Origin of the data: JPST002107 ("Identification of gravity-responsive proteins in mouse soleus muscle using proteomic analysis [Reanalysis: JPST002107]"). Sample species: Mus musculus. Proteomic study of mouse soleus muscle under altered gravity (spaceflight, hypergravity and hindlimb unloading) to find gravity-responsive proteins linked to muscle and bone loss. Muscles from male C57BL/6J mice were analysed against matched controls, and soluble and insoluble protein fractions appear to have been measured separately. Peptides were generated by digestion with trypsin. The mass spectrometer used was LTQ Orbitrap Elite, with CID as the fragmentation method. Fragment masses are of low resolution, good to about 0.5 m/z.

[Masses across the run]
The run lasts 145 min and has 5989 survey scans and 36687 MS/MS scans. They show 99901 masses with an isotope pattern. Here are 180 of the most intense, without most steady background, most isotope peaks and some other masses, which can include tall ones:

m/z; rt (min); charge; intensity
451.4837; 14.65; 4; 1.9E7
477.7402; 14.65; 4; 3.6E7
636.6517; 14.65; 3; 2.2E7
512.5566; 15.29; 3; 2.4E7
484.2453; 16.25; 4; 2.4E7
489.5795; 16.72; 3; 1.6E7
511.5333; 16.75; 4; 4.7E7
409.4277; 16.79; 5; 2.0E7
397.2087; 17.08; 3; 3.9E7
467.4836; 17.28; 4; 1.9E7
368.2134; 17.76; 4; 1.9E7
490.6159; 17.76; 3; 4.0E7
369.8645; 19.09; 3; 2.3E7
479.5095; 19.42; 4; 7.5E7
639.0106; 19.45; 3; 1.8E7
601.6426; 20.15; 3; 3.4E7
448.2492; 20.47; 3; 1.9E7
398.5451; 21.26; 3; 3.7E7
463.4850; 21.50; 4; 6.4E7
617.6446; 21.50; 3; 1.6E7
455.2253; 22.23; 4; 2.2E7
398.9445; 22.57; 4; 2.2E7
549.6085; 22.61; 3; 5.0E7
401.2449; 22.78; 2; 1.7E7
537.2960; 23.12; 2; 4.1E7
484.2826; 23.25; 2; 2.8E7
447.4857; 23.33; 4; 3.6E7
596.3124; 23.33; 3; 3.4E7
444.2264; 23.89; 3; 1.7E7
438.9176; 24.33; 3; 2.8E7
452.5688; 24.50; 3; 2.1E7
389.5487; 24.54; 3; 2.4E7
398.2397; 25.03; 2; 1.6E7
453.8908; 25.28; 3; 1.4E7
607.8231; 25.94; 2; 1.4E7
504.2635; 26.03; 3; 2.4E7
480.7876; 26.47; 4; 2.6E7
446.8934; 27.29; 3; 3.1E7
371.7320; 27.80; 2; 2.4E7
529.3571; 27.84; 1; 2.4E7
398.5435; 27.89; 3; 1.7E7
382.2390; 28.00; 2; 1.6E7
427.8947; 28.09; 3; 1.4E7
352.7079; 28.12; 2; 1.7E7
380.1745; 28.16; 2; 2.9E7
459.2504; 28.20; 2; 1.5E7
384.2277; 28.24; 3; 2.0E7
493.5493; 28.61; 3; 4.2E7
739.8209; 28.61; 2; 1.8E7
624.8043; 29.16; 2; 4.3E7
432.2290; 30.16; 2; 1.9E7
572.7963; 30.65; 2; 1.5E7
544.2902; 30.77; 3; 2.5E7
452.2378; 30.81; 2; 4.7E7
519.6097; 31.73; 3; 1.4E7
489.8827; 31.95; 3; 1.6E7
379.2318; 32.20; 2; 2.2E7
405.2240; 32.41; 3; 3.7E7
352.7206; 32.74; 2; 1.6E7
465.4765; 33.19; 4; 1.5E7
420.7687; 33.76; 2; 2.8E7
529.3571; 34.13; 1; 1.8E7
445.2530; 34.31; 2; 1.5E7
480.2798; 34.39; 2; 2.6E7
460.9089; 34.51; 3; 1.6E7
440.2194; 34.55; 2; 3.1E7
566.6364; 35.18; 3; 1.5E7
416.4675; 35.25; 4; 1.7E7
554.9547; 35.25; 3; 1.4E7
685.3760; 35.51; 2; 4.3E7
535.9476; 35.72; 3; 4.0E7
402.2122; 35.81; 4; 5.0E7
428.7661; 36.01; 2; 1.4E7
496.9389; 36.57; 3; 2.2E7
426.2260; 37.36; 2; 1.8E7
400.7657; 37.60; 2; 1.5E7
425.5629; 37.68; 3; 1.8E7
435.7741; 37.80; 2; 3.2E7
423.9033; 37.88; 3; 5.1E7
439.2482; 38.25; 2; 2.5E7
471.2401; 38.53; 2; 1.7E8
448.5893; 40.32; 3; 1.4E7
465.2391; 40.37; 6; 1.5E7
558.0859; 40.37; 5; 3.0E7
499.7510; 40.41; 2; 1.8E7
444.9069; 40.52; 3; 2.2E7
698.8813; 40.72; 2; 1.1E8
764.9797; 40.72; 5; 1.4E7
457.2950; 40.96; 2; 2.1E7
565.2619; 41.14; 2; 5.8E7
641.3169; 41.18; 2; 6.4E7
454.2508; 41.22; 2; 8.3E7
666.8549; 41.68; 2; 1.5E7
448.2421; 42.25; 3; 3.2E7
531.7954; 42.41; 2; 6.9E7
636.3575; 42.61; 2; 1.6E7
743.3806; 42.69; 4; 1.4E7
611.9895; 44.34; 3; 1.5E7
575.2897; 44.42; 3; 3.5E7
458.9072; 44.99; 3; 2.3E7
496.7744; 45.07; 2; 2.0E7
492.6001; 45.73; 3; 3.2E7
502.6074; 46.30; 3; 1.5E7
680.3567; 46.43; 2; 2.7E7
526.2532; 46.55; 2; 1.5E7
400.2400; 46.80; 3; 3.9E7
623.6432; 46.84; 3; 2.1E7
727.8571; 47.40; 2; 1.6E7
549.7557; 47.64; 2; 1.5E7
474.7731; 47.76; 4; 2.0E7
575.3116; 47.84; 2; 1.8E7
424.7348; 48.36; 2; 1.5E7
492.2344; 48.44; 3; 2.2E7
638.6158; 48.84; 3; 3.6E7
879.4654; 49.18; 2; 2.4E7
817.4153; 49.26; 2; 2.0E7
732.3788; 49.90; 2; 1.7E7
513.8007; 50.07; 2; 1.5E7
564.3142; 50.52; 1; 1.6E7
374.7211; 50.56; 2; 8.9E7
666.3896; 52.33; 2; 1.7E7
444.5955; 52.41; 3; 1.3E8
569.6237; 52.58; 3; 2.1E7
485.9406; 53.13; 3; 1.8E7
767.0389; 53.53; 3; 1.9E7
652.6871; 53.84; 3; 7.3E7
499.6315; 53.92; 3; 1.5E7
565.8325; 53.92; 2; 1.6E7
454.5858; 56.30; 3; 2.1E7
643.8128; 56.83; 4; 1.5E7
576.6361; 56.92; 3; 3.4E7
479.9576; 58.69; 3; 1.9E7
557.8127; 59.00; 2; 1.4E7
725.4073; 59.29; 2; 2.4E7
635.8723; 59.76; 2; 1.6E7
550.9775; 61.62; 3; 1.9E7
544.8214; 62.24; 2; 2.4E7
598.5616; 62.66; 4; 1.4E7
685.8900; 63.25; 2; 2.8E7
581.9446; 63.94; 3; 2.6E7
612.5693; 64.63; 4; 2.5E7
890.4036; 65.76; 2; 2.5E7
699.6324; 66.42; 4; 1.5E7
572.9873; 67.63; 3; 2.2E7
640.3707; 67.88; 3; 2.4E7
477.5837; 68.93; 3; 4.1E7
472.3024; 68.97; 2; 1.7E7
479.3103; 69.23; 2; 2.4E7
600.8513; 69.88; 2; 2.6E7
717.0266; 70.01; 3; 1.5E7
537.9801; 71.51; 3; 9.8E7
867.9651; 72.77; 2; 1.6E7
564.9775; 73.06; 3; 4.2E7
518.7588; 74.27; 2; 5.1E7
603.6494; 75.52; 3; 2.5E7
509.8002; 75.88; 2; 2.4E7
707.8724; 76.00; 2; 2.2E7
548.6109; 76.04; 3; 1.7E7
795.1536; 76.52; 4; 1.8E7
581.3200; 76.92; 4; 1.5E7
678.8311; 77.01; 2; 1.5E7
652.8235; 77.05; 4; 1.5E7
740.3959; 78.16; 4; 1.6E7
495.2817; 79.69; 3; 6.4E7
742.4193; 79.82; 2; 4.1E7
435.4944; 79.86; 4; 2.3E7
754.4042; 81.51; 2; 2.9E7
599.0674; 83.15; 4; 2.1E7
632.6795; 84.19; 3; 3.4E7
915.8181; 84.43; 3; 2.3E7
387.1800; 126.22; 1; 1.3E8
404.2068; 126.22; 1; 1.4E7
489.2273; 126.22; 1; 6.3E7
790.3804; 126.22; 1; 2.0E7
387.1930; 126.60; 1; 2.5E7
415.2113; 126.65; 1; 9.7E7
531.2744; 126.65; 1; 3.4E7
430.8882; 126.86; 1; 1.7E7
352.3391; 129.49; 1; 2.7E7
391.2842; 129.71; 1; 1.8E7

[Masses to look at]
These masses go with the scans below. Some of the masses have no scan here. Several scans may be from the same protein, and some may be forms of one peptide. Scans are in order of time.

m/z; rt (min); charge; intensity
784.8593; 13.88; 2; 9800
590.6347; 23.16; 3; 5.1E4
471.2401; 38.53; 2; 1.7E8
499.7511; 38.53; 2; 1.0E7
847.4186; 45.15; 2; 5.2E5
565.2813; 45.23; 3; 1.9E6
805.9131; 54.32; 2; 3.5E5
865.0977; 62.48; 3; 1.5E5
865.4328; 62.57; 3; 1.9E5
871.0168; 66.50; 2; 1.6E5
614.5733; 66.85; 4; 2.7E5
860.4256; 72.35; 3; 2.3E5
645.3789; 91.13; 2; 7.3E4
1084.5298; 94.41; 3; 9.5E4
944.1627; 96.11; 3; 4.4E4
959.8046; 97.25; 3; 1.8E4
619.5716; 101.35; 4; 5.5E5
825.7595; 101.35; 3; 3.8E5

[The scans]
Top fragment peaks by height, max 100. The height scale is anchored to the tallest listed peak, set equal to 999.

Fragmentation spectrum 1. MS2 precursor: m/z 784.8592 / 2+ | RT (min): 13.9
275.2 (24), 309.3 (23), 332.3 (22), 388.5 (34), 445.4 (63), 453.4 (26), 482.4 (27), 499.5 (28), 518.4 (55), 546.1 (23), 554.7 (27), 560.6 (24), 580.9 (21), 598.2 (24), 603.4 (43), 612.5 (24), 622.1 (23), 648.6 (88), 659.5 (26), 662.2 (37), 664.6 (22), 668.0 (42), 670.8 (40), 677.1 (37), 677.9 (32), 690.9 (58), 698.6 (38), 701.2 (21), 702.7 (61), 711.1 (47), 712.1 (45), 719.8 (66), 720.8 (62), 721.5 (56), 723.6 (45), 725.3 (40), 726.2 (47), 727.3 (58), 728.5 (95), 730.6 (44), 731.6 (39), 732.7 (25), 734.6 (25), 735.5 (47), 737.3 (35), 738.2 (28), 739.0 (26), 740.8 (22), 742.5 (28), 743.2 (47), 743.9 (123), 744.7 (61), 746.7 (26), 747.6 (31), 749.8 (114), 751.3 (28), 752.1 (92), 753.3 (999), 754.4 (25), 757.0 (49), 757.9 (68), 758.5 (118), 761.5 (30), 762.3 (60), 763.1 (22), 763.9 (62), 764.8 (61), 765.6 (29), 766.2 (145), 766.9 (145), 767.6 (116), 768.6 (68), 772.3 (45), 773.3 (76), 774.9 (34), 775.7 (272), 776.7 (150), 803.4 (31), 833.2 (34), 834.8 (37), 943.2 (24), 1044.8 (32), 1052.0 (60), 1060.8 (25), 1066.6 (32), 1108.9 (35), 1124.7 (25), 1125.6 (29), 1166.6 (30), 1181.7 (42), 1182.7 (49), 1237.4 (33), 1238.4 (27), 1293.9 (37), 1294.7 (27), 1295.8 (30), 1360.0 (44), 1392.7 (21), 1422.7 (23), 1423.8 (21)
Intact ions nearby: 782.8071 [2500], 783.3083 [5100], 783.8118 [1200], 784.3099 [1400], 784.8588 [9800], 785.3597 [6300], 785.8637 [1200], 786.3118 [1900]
Fragment ions:
y6 719.8
y9 +M[Oxidation]KG 1052.0
b9 1066.6
b10 +D 1181.7
y7-H2O 758.5
b6-H2O 775.7
What it could be:
  [Carbamidomethyl]-SEEDM[Oxidation]KGSEDLKK, probability 55%
  SE[Carbamidomethyl]EDM[Oxidation]KGSEDLKK, probability 10%
  other, probability 35%
From: Myoglobin (Mb, P04247), if the peptide is right

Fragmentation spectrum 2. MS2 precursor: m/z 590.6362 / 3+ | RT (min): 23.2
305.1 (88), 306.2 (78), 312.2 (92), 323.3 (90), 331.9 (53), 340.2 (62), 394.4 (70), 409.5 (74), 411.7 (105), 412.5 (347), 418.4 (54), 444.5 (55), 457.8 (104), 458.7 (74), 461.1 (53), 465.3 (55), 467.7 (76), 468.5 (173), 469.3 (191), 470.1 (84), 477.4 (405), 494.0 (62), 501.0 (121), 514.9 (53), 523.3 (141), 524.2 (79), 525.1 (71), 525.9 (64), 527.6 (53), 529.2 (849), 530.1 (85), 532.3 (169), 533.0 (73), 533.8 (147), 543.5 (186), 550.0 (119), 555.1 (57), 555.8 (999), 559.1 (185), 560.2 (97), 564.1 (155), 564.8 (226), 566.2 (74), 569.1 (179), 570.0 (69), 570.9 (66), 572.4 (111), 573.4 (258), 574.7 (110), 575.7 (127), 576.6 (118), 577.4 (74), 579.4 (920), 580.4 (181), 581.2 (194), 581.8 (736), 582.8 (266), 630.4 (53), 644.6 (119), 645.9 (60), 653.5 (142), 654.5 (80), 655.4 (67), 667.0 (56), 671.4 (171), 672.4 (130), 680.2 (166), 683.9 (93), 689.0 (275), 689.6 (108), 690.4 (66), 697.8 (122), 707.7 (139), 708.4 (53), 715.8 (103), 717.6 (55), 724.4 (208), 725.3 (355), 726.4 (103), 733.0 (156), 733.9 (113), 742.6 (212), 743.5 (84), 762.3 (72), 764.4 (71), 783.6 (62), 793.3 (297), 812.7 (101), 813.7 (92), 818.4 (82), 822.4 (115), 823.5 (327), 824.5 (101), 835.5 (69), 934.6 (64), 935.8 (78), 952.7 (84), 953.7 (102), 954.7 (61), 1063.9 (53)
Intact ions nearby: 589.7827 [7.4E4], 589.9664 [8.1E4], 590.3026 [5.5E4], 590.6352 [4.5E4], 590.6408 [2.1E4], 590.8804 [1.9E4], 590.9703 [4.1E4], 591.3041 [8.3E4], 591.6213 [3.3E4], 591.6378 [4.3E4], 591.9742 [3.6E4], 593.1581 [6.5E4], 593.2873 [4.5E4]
Fragment ions:
y7 725.3
y9++ +PL 468.5
y10++ +Q 532.3
y12++ +EI 653.5
y13++ +A 689.0
y14++ +A 724.4
y15++ +H 793.3
y15+++ 529.2
b3 +GQH 323.3
b4 +A 394.4
b5 +A 465.3
b8 +EIQ 835.5
b8++ 418.4
b11++ +PLA 559.1
b16++ 812.7
b3-H2O 305.1
What it could be:
  GQHAAEIQPLAQ[Ammonia-loss]SHATK, probability 55%
  GQHAAEIQ[Ammonia-loss]PLAQSHATK, probability 10%
  other, probability 35%
From: Myoglobin (Mb, P04247), if the peptide is right

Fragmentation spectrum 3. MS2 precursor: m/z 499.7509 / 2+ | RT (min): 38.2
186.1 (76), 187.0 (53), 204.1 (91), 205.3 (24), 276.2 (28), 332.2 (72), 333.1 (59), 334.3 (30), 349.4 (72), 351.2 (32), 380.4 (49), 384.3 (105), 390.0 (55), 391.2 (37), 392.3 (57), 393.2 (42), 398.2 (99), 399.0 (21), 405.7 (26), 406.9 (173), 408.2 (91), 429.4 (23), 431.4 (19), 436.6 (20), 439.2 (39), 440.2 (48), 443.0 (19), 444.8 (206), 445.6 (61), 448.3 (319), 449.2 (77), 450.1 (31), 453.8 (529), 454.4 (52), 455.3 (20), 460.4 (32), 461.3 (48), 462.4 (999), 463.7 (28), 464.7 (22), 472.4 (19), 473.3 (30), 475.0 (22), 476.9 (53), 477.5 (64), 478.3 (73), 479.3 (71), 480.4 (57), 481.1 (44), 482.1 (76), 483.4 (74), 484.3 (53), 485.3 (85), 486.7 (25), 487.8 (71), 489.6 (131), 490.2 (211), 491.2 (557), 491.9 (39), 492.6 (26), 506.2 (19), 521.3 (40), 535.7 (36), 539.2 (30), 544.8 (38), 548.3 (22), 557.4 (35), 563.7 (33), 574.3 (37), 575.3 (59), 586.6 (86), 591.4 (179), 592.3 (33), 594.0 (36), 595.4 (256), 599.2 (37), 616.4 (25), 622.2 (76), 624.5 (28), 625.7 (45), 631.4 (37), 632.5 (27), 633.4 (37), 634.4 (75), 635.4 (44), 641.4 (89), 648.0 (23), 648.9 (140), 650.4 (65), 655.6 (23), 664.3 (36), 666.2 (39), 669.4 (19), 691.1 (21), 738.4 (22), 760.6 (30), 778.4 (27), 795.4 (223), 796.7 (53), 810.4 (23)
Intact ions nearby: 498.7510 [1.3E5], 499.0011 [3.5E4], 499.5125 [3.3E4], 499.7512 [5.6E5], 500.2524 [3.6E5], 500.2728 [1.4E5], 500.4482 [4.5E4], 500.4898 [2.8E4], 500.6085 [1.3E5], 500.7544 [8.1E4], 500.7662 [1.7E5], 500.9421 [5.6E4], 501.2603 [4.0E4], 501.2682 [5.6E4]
Fragment ions:
y2 +QG 204.1
y3 +F 351.2
y4 +G 408.2
y5 +L 521.3
y6 +E 650.4
b2 +[Carbamidomethyl]-YK 349.4
b3 +E 478.3
b4 +L 591.4
b6 +GF 795.4
b6++ 398.2
b7++ +Q 462.4
b2-NH3 332.2
b3-NH3 461.3
precursor-H2O++ 491.2
b4 M+1 592.3
What it could be:
  [Carbamidomethyl]-YKELGFQG, probability 40%
  YK[Carbamidomethyl]ELGFQG, probability 35%
  other, probability 25%
From: Myoglobin (Mb, P04247), if the peptide is right

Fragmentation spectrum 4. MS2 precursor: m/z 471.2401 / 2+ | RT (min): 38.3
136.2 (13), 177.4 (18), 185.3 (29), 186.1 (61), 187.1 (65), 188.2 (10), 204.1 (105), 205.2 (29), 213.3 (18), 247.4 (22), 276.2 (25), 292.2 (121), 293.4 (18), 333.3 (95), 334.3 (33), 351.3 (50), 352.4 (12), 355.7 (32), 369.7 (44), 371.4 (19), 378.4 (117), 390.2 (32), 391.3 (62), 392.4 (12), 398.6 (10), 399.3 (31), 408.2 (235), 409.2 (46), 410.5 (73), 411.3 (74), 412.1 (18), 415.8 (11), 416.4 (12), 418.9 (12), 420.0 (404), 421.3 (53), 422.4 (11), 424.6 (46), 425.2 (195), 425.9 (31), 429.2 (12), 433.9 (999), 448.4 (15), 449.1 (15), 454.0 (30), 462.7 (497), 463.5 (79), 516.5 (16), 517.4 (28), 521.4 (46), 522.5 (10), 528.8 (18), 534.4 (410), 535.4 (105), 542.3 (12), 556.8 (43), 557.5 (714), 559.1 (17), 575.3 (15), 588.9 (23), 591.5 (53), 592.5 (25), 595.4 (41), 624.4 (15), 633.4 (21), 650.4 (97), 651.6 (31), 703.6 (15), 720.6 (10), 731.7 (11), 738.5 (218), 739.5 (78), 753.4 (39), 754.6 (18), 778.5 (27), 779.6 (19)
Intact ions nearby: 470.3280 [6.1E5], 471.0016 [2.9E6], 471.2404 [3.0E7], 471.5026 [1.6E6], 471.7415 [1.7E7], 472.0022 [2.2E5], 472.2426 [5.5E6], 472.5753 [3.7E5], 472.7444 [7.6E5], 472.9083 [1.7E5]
Fragment ions:
y2 +QG 204.1
y3 +F 351.3
y4 +G 408.2
y5 +L 521.4
y6 +E 650.4
y7 +K 778.5
b2 +YK 292.2
b3 +E 421.3
b4 +L 534.4
b5 +G 591.5
b6 +F 738.5
b7++ +Q 433.9
y2-H2O 186.1
y2-NH3 187.1
y3-H2O 333.3
y4-NH3 391.3
y6-NH3 633.4
b4-NH3 517.4
precursor-H2O++ 462.7
y3 M+1 352.4
y4-NH3 M+1 392.4
y4 M+1 409.2
b3 M+1 422.4
y5 M+1 522.5
b4 M+1 535.4
b5 M+1 592.5
y6 M+1 651.6
b6 M+1 739.5
What it could be:
  YKELGFQG, probability 99%
From: Myoglobin (Mb, P04247)

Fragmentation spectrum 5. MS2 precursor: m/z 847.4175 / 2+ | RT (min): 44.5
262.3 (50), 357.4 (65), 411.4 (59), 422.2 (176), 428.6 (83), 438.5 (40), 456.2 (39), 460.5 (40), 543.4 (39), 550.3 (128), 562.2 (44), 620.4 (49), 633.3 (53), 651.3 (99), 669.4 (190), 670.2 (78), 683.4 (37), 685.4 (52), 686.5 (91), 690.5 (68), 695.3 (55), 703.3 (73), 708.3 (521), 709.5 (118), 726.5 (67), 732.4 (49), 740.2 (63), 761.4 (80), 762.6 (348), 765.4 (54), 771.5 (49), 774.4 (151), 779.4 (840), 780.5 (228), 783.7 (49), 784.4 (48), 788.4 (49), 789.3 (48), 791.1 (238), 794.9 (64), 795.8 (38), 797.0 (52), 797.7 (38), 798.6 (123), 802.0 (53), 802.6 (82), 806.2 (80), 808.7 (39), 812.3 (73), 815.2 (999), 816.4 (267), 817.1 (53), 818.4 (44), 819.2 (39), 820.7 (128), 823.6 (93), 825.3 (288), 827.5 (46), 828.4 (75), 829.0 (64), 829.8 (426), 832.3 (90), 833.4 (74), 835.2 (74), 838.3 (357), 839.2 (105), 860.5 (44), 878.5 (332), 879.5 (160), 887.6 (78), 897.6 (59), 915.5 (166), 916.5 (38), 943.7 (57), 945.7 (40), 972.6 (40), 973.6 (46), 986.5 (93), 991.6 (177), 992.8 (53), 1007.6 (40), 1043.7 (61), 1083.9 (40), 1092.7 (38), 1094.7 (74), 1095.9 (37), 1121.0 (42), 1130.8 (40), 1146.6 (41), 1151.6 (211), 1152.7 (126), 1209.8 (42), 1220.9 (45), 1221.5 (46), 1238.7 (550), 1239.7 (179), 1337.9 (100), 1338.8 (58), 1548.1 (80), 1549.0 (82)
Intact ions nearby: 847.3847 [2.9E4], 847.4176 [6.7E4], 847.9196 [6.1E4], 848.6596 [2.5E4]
Fragment ions:
y2 +DK 262.3
y3 +C[Carbamidomethyl] 422.2
y4 +K 550.3
y5 +T 651.3
y6 +G 708.3
y7 +A 779.4
y8 +V 878.5
y9 +L 991.6
y10 +C[Carbamidomethyl] 1151.6
y11 +S 1238.7
y12 +V 1337.9
y12++ 669.4
y14++ +GE 762.6
y15++ +G 791.1
b5 456.2
b6 +S 543.4
b7 +C[Carbamidomethyl] 703.3
b9 +LV 915.5
b10 +A 986.5
b15++ 774.4
y5-H2O 633.3
y7-H2O 761.4
y8-H2O 860.5
y9-H2O 973.6
y11-NH3 1221.5
b7-H2O 685.4
a8 788.4
precursor-H2O++ 838.3
y6 M+1 709.5
y7 M+1 780.5
y8 M+1 879.5
b9 M+1 916.5
y9 M+1 992.8
y10 M+1 1152.7
y11 M+1 1239.7
y12 M+1 1338.8
What it could be:
  LGGEVSC[Carbamidomethyl]LVAGTKC[Carbamidomethyl]DK, probability 99%
From: Electron transfer flavoprotein subunit alpha, mitochondrial (Etfa, Q99LC5)

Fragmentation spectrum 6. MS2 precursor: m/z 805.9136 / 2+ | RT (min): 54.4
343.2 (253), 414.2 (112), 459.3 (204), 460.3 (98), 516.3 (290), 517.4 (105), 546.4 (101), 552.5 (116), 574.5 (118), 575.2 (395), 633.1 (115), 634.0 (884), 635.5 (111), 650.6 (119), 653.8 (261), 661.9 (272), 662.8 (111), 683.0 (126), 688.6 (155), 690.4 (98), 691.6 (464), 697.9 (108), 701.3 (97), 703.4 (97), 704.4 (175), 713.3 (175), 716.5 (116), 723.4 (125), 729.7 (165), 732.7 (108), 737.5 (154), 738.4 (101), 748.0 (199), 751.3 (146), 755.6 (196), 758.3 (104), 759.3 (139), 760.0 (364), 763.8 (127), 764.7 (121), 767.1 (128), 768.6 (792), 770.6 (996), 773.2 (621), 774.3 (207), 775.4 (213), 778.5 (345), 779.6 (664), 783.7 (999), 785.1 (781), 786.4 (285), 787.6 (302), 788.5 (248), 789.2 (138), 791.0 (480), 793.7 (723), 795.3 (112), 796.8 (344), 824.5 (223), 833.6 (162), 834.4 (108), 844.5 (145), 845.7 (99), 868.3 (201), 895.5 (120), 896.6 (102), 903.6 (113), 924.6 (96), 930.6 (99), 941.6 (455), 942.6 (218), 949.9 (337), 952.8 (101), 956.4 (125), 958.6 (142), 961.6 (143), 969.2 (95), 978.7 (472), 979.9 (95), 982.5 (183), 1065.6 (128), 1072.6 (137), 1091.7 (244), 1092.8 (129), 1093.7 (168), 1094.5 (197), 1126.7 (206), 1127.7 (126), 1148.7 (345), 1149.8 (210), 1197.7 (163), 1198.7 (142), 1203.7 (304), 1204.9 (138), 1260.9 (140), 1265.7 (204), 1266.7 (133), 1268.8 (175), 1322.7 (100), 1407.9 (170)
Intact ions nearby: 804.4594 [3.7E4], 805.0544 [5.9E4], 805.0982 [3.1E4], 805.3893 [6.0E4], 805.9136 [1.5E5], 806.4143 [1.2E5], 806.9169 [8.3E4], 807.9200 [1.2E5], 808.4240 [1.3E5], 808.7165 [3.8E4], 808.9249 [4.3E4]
Against scan 4, the neutral mass is about 669.35 Da heavier. Recurring here: that scan's y7. Moved by the same mass, divided by the ion's charge: that scan's b2 to 961.6 (b8 here), b4 to 1203.7 (b10 here), b5 to 1260.9 (b11 here), b6 to 1407.9 (b12 here), b7++ to 768.6 (b13++ here).
Fragment ions:
y7 778.5
y8 +Y 941.6
y9 +K[Carbamidomethyl] 1126.7
y10 +A 1197.7
y11 +A 1268.8
y12++ +I 691.6
b3 +NDI 343.2
b4 +A 414.2
b7 +AK[Carbamidomethyl]Y 833.6
b8 +K 961.6
b10 +EL 1203.7
b11 +G 1260.9
b12 +F 1407.9
b13++ +Q 768.6
b9-H2O 1072.6
precursor-H2O++ 796.8
b7 M+1 834.4
y8 M+1 942.6
y9 M+1 1127.7
y10 M+1 1198.7
b10 M+1 1204.9
What it could be:
  NDIAAK[Carbamidomethyl]YKELGFQG, probability 90%
From: Myoglobin (Mb, P04247)

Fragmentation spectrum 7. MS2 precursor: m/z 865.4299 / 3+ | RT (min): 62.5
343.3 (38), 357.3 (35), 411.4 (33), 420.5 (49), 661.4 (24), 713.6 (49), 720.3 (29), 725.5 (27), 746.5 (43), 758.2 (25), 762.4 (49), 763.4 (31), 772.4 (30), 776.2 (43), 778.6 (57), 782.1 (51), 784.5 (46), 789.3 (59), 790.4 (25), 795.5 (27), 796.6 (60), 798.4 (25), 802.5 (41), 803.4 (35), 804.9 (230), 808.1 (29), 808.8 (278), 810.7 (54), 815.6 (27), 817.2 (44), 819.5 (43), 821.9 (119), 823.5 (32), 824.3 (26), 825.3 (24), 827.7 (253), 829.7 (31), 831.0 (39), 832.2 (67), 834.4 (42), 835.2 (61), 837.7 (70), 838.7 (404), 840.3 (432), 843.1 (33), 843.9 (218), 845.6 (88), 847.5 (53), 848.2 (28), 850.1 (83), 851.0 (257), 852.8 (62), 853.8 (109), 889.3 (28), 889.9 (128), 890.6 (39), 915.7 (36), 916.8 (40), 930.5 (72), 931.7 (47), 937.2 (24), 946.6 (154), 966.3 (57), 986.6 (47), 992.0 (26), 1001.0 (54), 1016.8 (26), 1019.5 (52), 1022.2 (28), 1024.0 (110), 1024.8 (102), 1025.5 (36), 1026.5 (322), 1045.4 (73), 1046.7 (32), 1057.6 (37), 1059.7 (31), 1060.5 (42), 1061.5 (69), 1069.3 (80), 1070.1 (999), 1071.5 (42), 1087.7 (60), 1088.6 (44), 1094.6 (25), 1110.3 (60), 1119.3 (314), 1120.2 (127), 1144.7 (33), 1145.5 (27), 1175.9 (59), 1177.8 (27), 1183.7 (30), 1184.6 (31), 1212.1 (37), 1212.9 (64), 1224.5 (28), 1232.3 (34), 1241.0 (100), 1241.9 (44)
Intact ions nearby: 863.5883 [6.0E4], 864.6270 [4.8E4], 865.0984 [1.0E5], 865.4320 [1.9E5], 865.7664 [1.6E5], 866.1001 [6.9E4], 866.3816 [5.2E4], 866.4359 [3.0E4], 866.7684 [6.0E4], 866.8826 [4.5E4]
Fragment ions:
y6 762.4
y13++ 804.9
y14++ +A 840.3
y15++ +V 889.9
y16++ +L 946.6
y17++ +C[Carbamidomethyl] 1026.5
y18++ +S 1070.1
y19++ +V 1119.3
y21+++ +GE 808.8
y22++ +G 1241.0
y22+++ 827.7
b10 986.6
y22-H2O+++ 821.9
y6 M+1 763.4
What it could be:
  LGGEVSC[Carbamidomethyl]LVAGTKC[Carbamidomethyl]DK[Carboxymethyl]VVQDLC[Carbamidomethyl]K, probability 40%
  LGGEVSC[Carbamidomethyl]LVAGTK[Carboxymethyl]C[Carbamidomethyl]DKVVQDLC[Carbamidomethyl]K, probability 30%
  other, probability 30%
From: Electron transfer flavoprotein subunit alpha, mitochondrial (Etfa, Q99LC5), if the peptide is right

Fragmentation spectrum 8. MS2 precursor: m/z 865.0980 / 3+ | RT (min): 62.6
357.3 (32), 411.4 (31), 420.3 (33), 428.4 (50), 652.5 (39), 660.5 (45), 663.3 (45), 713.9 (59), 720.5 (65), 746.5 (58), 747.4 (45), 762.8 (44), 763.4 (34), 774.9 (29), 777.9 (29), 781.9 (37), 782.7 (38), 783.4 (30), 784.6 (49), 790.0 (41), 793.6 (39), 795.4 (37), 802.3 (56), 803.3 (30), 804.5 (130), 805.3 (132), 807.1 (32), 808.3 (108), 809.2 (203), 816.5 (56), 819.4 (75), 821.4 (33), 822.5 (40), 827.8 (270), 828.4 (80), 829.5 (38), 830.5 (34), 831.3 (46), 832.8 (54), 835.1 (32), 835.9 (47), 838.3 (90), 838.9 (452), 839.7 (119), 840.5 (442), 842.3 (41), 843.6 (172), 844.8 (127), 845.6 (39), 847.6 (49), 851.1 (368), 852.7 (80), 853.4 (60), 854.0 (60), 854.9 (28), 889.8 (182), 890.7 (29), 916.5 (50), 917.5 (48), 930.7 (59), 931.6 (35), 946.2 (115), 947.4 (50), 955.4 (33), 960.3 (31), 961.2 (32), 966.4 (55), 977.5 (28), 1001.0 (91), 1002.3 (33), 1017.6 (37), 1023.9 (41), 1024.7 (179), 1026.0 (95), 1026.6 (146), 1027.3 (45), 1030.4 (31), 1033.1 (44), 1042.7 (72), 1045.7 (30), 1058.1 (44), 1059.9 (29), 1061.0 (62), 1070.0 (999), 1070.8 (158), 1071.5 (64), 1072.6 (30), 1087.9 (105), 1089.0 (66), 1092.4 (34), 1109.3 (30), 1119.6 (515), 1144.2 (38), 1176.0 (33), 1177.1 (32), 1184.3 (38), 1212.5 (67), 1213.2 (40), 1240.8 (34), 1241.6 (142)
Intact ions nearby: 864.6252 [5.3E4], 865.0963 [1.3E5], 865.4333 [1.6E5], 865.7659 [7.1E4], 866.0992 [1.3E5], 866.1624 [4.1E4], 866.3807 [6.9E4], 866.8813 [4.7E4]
Fragment ions:
y3 +LC[Carbamidomethyl]K 420.3
y5 +QD 663.3
y13++ 804.5
y15++ +VA 889.8
y16++ +L 946.2
y17++ +C[Carbamidomethyl] 1026.0
y18++ +S 1070.0
y22+++ 827.8
b4 357.3
b20++ 1087.9
y7-H2O 843.6
What it could be:
  LGGEVSC[Carbamidomethyl]LVAGTK[Carbamidomethyl]C[Carbamidomethyl]DKVVQDLC[Carbamidomethyl]K, probability 25%
  LGGEVSC[Carbamidomethyl]LVAGTKC[Carbamidomethyl]DK[Carbamidomethyl]VVQDLC[Carbamidomethyl]K, probability 20%
  LGGEVSC[Carbamidomethyl]LVAGTKC[Carbamidomethyl]D[Carbamidomethyl]KVVQDLC[Carbamidomethyl]K, probability 10%
  other, probability 45%
From: Electron transfer flavoprotein subunit alpha, mitochondrial (Etfa, Q99LC5), if the peptide is right

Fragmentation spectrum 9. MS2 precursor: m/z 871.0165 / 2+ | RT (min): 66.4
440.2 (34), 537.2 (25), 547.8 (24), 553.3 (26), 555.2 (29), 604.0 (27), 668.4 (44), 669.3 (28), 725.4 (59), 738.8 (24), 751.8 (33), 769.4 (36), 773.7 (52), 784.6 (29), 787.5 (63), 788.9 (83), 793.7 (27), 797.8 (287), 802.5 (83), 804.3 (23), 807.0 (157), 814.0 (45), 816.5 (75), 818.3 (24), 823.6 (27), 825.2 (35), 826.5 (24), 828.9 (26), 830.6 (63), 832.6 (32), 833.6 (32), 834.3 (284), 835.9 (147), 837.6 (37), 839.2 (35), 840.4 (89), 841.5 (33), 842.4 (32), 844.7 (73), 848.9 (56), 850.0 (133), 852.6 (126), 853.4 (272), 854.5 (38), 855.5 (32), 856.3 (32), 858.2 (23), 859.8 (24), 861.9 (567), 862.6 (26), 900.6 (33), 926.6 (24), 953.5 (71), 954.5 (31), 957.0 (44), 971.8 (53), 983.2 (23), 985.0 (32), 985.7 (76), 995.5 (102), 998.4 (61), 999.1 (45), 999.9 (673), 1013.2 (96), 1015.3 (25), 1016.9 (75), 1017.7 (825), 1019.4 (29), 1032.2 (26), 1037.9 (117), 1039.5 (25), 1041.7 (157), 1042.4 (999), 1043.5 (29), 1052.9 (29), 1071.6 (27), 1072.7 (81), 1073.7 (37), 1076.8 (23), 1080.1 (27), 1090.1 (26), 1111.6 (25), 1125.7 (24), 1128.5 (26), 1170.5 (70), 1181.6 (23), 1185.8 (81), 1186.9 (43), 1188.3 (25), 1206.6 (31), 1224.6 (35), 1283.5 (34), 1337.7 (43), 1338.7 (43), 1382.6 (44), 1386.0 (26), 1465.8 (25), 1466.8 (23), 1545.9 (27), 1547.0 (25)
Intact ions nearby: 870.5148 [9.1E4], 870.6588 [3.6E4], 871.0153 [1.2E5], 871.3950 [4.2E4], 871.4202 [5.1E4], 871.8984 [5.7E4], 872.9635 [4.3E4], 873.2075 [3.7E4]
Fragment ions:
y7 787.5
y8 +L 900.6
y10 +TA 1072.7
y11 +L 1185.8
y13 +TV 1386.0
y14 +C[Carbamidomethyl] 1545.9
b5 555.2
b6 +L 668.4
b7 +T 769.4
b8 +A 840.4
b9 +L 953.5
b11 +GT 1111.6
b12 +I 1224.6
b13 +L 1337.7
b14 +K 1465.8
b15++ +K 797.8
b12-H2O 1206.6
precursor-H2O++ 861.9
b8 M+1 841.5
b9 M+1 954.5
y10 M+1 1073.7
y11 M+1 1186.9
b13 M+1 1338.7
b14 M+1 1466.8
y14 M+1 1547.0
What it could be:
  HGC[Carbamidomethyl]TVLTALGTILKKK via the M+1 peak, probability 99%
From: Myoglobin (Mb, P04247)

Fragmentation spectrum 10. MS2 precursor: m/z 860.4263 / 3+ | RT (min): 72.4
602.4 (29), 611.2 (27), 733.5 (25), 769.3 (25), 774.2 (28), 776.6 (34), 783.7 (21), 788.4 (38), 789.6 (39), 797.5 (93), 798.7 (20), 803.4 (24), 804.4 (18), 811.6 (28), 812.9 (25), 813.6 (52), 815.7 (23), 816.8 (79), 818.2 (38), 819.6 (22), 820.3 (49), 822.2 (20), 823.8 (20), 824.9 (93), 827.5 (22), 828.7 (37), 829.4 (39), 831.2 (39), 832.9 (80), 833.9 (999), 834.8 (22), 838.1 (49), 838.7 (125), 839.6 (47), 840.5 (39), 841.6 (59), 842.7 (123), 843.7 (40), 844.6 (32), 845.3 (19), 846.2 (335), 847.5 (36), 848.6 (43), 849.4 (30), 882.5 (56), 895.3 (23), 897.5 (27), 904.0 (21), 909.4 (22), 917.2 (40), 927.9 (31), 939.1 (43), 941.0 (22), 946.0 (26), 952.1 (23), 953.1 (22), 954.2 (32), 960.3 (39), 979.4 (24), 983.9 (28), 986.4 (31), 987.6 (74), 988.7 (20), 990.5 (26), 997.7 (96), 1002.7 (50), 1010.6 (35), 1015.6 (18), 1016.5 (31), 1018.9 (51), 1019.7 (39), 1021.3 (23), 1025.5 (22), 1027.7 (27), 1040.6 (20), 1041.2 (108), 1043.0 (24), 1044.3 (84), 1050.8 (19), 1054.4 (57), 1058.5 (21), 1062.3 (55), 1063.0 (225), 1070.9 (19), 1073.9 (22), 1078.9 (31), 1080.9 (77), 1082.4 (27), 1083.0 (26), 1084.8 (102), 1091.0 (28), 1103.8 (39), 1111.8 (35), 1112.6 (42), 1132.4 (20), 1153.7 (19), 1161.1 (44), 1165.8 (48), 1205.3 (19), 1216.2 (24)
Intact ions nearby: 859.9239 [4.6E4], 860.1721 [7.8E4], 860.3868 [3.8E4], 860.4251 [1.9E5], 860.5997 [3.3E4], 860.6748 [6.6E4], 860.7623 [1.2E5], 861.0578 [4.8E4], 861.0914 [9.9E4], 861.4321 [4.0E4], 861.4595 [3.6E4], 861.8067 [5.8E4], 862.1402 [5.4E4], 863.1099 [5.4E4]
Fragment ions: none made
What it could be: unassigned

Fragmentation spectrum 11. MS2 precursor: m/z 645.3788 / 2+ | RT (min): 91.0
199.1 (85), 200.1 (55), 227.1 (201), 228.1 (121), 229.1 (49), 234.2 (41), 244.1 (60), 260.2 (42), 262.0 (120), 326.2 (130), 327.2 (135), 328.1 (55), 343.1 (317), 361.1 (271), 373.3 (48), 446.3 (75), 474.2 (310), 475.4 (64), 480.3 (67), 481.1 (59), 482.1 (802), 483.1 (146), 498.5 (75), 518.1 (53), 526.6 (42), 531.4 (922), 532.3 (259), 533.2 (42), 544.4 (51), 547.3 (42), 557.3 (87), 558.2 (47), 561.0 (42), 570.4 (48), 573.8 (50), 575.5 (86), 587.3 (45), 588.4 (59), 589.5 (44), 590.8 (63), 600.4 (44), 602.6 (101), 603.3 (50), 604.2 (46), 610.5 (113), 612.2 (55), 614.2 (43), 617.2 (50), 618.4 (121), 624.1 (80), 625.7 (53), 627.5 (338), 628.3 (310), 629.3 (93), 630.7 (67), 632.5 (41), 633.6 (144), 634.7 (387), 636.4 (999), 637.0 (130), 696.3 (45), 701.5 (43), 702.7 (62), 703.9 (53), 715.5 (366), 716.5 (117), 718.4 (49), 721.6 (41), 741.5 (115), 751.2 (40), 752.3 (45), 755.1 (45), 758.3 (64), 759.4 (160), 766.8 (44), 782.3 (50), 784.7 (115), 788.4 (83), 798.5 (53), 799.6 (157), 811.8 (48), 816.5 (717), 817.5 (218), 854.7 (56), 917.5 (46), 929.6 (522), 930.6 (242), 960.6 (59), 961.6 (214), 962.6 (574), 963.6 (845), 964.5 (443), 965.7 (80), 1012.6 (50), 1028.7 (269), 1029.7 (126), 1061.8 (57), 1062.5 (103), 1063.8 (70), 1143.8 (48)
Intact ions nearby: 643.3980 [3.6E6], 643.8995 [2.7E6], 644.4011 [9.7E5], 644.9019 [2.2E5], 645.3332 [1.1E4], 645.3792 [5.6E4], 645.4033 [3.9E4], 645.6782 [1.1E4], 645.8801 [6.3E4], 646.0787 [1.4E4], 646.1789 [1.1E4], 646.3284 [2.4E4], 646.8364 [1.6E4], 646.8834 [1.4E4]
Fragment ions:
y2 +LK 260.2
y3 +I 373.3
y5 +GT 531.4
y7 +AL 715.5
y8 +T 816.5
y9 +L 929.6
y10 +V 1028.7
b2 +C[Carbamidomethyl]T 262.0
b3 +V 361.1
b7 759.4
b9 +GT 917.5
b11 +IL 1143.8
b2-H2O 244.1
b3-H2O 343.1
b5-H2O 557.3
b7-H2O 741.5
b10-H2O 1012.6
a2 234.2
a4 446.3
a5 547.3
a8 788.4
b4 or y4 474.2
precursor-H2O++ 636.4
y5 M+1 532.3
y7 M+1 716.5
y8 M+1 817.5
y9 M+1 930.6
y10 M+1 1029.7
What it could be:
  C[Carbamidomethyl]TVLTALGTILK, probability 99%
From: Myoglobin (Mb, P04247)

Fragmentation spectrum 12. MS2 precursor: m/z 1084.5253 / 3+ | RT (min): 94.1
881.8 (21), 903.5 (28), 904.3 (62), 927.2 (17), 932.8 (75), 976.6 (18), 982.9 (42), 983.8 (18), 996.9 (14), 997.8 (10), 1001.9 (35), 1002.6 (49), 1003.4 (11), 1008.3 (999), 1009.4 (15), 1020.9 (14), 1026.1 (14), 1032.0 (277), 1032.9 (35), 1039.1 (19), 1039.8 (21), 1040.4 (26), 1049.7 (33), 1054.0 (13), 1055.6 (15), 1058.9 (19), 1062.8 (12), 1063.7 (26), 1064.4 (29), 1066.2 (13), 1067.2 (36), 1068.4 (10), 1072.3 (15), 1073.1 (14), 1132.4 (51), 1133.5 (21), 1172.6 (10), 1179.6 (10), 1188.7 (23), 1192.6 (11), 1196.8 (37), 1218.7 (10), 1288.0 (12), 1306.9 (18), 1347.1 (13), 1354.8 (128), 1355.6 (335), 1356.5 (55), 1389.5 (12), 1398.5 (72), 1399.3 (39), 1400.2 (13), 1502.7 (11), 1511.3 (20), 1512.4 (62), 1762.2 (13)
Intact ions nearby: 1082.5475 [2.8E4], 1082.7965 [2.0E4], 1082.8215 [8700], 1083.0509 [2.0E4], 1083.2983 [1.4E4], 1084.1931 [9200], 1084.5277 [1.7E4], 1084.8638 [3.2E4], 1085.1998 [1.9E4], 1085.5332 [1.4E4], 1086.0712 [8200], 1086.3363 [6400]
Fragment ions:
y18++ 881.8
y26++ 1354.8
y26+++ 903.5
y27++ +S 1398.5
y29++ +PE 1511.3
What it could be:
  SAAPESPGYQWLSDGSGVFEIAEASGVRPGTK via the M+1 peak, probability 25%
  SAAPESPGYQ[Deamidated]WLSDGSGVFEIAEASGVRPGTK, probability 5%
  other, probability 70%
From: Heat shock protein 75 kDa, mitochondrial (Trap1, Q9CQN1), if the peptide is right

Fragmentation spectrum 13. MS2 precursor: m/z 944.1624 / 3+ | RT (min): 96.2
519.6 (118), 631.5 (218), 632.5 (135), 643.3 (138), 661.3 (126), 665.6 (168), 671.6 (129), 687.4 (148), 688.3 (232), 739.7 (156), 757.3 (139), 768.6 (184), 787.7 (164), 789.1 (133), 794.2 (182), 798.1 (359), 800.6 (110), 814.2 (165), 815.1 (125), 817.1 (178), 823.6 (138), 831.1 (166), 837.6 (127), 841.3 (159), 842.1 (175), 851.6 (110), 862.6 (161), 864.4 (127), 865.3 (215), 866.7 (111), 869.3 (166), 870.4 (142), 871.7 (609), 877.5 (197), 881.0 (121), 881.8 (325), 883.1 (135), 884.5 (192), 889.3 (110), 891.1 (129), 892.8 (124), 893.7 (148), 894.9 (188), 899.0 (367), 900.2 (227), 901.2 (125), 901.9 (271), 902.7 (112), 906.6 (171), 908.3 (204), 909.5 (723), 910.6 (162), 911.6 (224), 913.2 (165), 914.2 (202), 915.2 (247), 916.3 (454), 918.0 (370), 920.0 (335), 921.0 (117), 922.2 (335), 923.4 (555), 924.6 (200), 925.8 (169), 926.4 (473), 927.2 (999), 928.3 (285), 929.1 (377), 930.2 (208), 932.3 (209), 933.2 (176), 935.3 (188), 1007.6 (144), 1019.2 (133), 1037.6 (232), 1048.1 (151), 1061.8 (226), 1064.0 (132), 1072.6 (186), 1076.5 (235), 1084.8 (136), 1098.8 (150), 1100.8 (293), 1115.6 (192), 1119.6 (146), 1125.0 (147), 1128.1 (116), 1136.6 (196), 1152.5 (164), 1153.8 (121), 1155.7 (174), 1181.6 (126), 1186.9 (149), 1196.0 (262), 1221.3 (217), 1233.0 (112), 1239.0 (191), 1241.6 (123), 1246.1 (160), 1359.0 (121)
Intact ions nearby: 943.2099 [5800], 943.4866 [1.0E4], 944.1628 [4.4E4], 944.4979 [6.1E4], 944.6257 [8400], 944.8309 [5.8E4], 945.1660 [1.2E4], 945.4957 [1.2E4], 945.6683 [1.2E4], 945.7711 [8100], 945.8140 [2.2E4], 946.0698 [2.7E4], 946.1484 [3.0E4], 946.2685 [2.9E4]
Fragment ions: none made
What it could be: no reliable match

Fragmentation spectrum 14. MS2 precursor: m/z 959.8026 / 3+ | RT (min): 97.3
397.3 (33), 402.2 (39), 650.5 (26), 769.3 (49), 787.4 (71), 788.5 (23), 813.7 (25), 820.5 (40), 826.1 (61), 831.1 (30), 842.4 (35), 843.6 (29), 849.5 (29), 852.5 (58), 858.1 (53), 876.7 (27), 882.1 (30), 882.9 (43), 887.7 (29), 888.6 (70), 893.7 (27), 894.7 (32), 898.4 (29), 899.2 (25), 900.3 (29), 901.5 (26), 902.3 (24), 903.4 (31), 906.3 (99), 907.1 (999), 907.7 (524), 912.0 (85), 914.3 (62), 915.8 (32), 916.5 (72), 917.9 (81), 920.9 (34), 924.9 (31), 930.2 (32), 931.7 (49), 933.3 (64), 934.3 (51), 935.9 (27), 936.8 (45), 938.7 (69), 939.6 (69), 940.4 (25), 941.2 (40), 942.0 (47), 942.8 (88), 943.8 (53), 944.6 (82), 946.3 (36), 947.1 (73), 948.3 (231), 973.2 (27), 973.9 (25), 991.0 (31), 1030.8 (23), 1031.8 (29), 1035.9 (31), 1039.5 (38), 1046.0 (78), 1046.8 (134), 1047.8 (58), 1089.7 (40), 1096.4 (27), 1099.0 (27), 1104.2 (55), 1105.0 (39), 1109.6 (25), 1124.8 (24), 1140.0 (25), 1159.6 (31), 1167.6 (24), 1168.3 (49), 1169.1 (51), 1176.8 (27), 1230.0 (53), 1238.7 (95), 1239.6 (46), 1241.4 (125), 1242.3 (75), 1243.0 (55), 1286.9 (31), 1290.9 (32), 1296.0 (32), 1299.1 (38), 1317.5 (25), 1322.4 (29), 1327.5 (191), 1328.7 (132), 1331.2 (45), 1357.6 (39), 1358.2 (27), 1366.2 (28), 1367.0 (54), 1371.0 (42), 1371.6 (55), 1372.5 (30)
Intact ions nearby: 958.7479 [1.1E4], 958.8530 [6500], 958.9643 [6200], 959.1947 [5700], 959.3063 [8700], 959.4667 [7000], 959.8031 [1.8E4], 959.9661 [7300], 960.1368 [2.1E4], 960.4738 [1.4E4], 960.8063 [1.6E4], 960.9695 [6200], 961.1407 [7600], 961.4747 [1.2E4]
Fragment ions:
y4 402.2
y16++ 917.9
y23++ 1241.4
y25++ +GD 1327.5
b23++ 1238.7
b18-H2O++ 907.1
b18-NH3++ 907.7
What it could be:
  HSGDFGADAQGAM[Carbamidomethyl]SKALELFRNDIAAK, probability 55%
  HSGDFGADAQGAMSK[Carbamidomethyl]ALELFRNDIAAK, probability 10%
  other, probability 35%
From: Myoglobin (Mb, P04247), if the peptide is right

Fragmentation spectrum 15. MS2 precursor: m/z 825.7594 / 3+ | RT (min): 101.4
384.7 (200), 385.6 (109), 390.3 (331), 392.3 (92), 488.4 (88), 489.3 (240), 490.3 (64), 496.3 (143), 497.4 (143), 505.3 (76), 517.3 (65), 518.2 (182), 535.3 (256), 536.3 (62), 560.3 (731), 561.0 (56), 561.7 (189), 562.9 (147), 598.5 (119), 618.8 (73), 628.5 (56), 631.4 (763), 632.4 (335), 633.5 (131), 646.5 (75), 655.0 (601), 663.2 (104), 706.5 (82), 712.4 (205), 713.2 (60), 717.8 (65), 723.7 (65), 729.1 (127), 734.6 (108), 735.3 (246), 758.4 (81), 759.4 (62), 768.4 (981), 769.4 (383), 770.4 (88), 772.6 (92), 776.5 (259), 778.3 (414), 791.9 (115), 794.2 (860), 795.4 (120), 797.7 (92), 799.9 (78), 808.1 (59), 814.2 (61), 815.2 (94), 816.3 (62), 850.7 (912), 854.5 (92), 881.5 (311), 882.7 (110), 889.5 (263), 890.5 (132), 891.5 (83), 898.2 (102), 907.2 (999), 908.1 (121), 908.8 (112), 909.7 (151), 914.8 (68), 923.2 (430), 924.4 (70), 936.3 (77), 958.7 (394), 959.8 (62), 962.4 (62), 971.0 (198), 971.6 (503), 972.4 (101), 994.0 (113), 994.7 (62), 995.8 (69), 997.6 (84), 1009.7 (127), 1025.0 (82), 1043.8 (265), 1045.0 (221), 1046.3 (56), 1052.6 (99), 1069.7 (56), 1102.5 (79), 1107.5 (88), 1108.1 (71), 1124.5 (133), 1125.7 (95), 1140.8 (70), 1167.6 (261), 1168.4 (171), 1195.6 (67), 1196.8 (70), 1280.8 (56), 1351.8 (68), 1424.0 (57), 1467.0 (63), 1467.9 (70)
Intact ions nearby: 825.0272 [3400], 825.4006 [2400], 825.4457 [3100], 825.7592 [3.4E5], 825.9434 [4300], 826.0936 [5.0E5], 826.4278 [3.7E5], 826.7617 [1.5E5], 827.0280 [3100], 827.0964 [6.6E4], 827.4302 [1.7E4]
Fragment ions:
y4 390.3
y5 +V 489.3
y6 +A 560.3
y7 +A 631.4
y8 +H 768.4
y8++ 384.7
y9 +L 881.5
y10 +Q 1009.7
y10++ 505.3
y11 +D 1124.5
y12 +A 1195.6
y12++ 598.5
y13++ +L 655.0
y14++ +D 712.4
y15++ +Y 794.2
y16++ +L 850.7
y17++ +L 907.2
y18++ +K 971.0
b5 535.3
b7 +KL 776.5
b8 +L 889.5
b9 +Y 1052.6
b10 +D 1167.6
b11 +L 1280.8
b12 +A 1351.8
b15++ +DQL 854.5
b16++ +H 923.2
b17++ +A 958.7
b18++ +A 994.0
b19++ +V 1043.8
b5-H2O 517.3
b5-NH3 518.2
b7-H2O 758.4
b6 or b18+++ 663.2
y5 M+1 490.3
b5 M+1 536.3
y7 M+1 632.4
y8 M+1 769.4
y9 M+1 882.7
b8 M+1 890.5
y11 M+1 1125.7
b10 M+1 1168.4
What it could be:
  SGENFKLLYDLADQLHAAVGASR, probability 99%
From: Electron transfer flavoprotein subunit alpha, mitochondrial (Etfa, Q99LC5)

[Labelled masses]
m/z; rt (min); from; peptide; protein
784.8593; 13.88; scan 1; [Carbamidomethyl]-SEEDM[Oxidation]KGSEDLKK (uncertain); Mb, if the peptide is right
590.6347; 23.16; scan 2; GQHAAEIQPLAQ[Ammonia-loss]SHATK (uncertain); Mb, if the peptide is right
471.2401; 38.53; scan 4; YKELGFQG; Mb
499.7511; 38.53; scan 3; [Carbamidomethyl]-YKELGFQG (only a guess); Mb, if the peptide is right
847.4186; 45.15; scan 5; LGGEVSC[Carbamidomethyl]LVAGTKC[Carbamidomethyl]DK; Etfa
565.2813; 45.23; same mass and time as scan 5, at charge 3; LGGEVSC[Carbamidomethyl]LVAGTKC[Carbamidomethyl]DK; Etfa
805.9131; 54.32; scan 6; NDIAAK[Carbamidomethyl]YKELGFQG; Mb
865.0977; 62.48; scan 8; LGGEVSC[Carbamidomethyl]LVAGTK[Carbamidomethyl]C[Carbamidomethyl]DKVVQDLC[Carbamidomethyl]K (only a guess); Etfa, if the peptide is right
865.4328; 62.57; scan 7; LGGEVSC[Carbamidomethyl]LVAGTKC[Carbamidomethyl]DK[Carboxymethyl]VVQDLC[Carbamidomethyl]K (only a guess); Etfa, if the peptide is right
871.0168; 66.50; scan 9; HGC[Carbamidomethyl]TVLTALGTILKKK via the M+1 peak; Mb
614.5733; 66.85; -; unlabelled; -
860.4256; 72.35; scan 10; unlabelled; -
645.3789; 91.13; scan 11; C[Carbamidomethyl]TVLTALGTILK; Mb
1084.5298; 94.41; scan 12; SAAPESPGYQWLSDGSGVFEIAEASGVRPGTK via the M+1 peak (only a guess); Trap1, if the peptide is right
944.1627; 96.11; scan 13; unlabelled; -
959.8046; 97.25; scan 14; HSGDFGADAQGAM[Carbamidomethyl]SKALELFRNDIAAK (uncertain); Mb, if the peptide is right
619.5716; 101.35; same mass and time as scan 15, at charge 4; SGENFKLLYDLADQLHAAVGASR; Etfa
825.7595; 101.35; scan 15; SGENFKLLYDLADQLHAAVGASR; Etfa

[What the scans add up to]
- Scans 4, 6, 9 and 11: 4 peptides of Myoglobin (Mb, P04247). These scans cover residues 65-80 and 141-154 of its 154 residues. Scans 1, 2, 3 and 14 may belong here too.
- Scans 5 and 15: 2 peptides of Electron transfer flavoprotein subunit alpha, mitochondrial (Etfa, Q99LC5). These scans cover residues 47-62 and 227-249 of its 333 residues. Scans 7 and 8 may belong here too.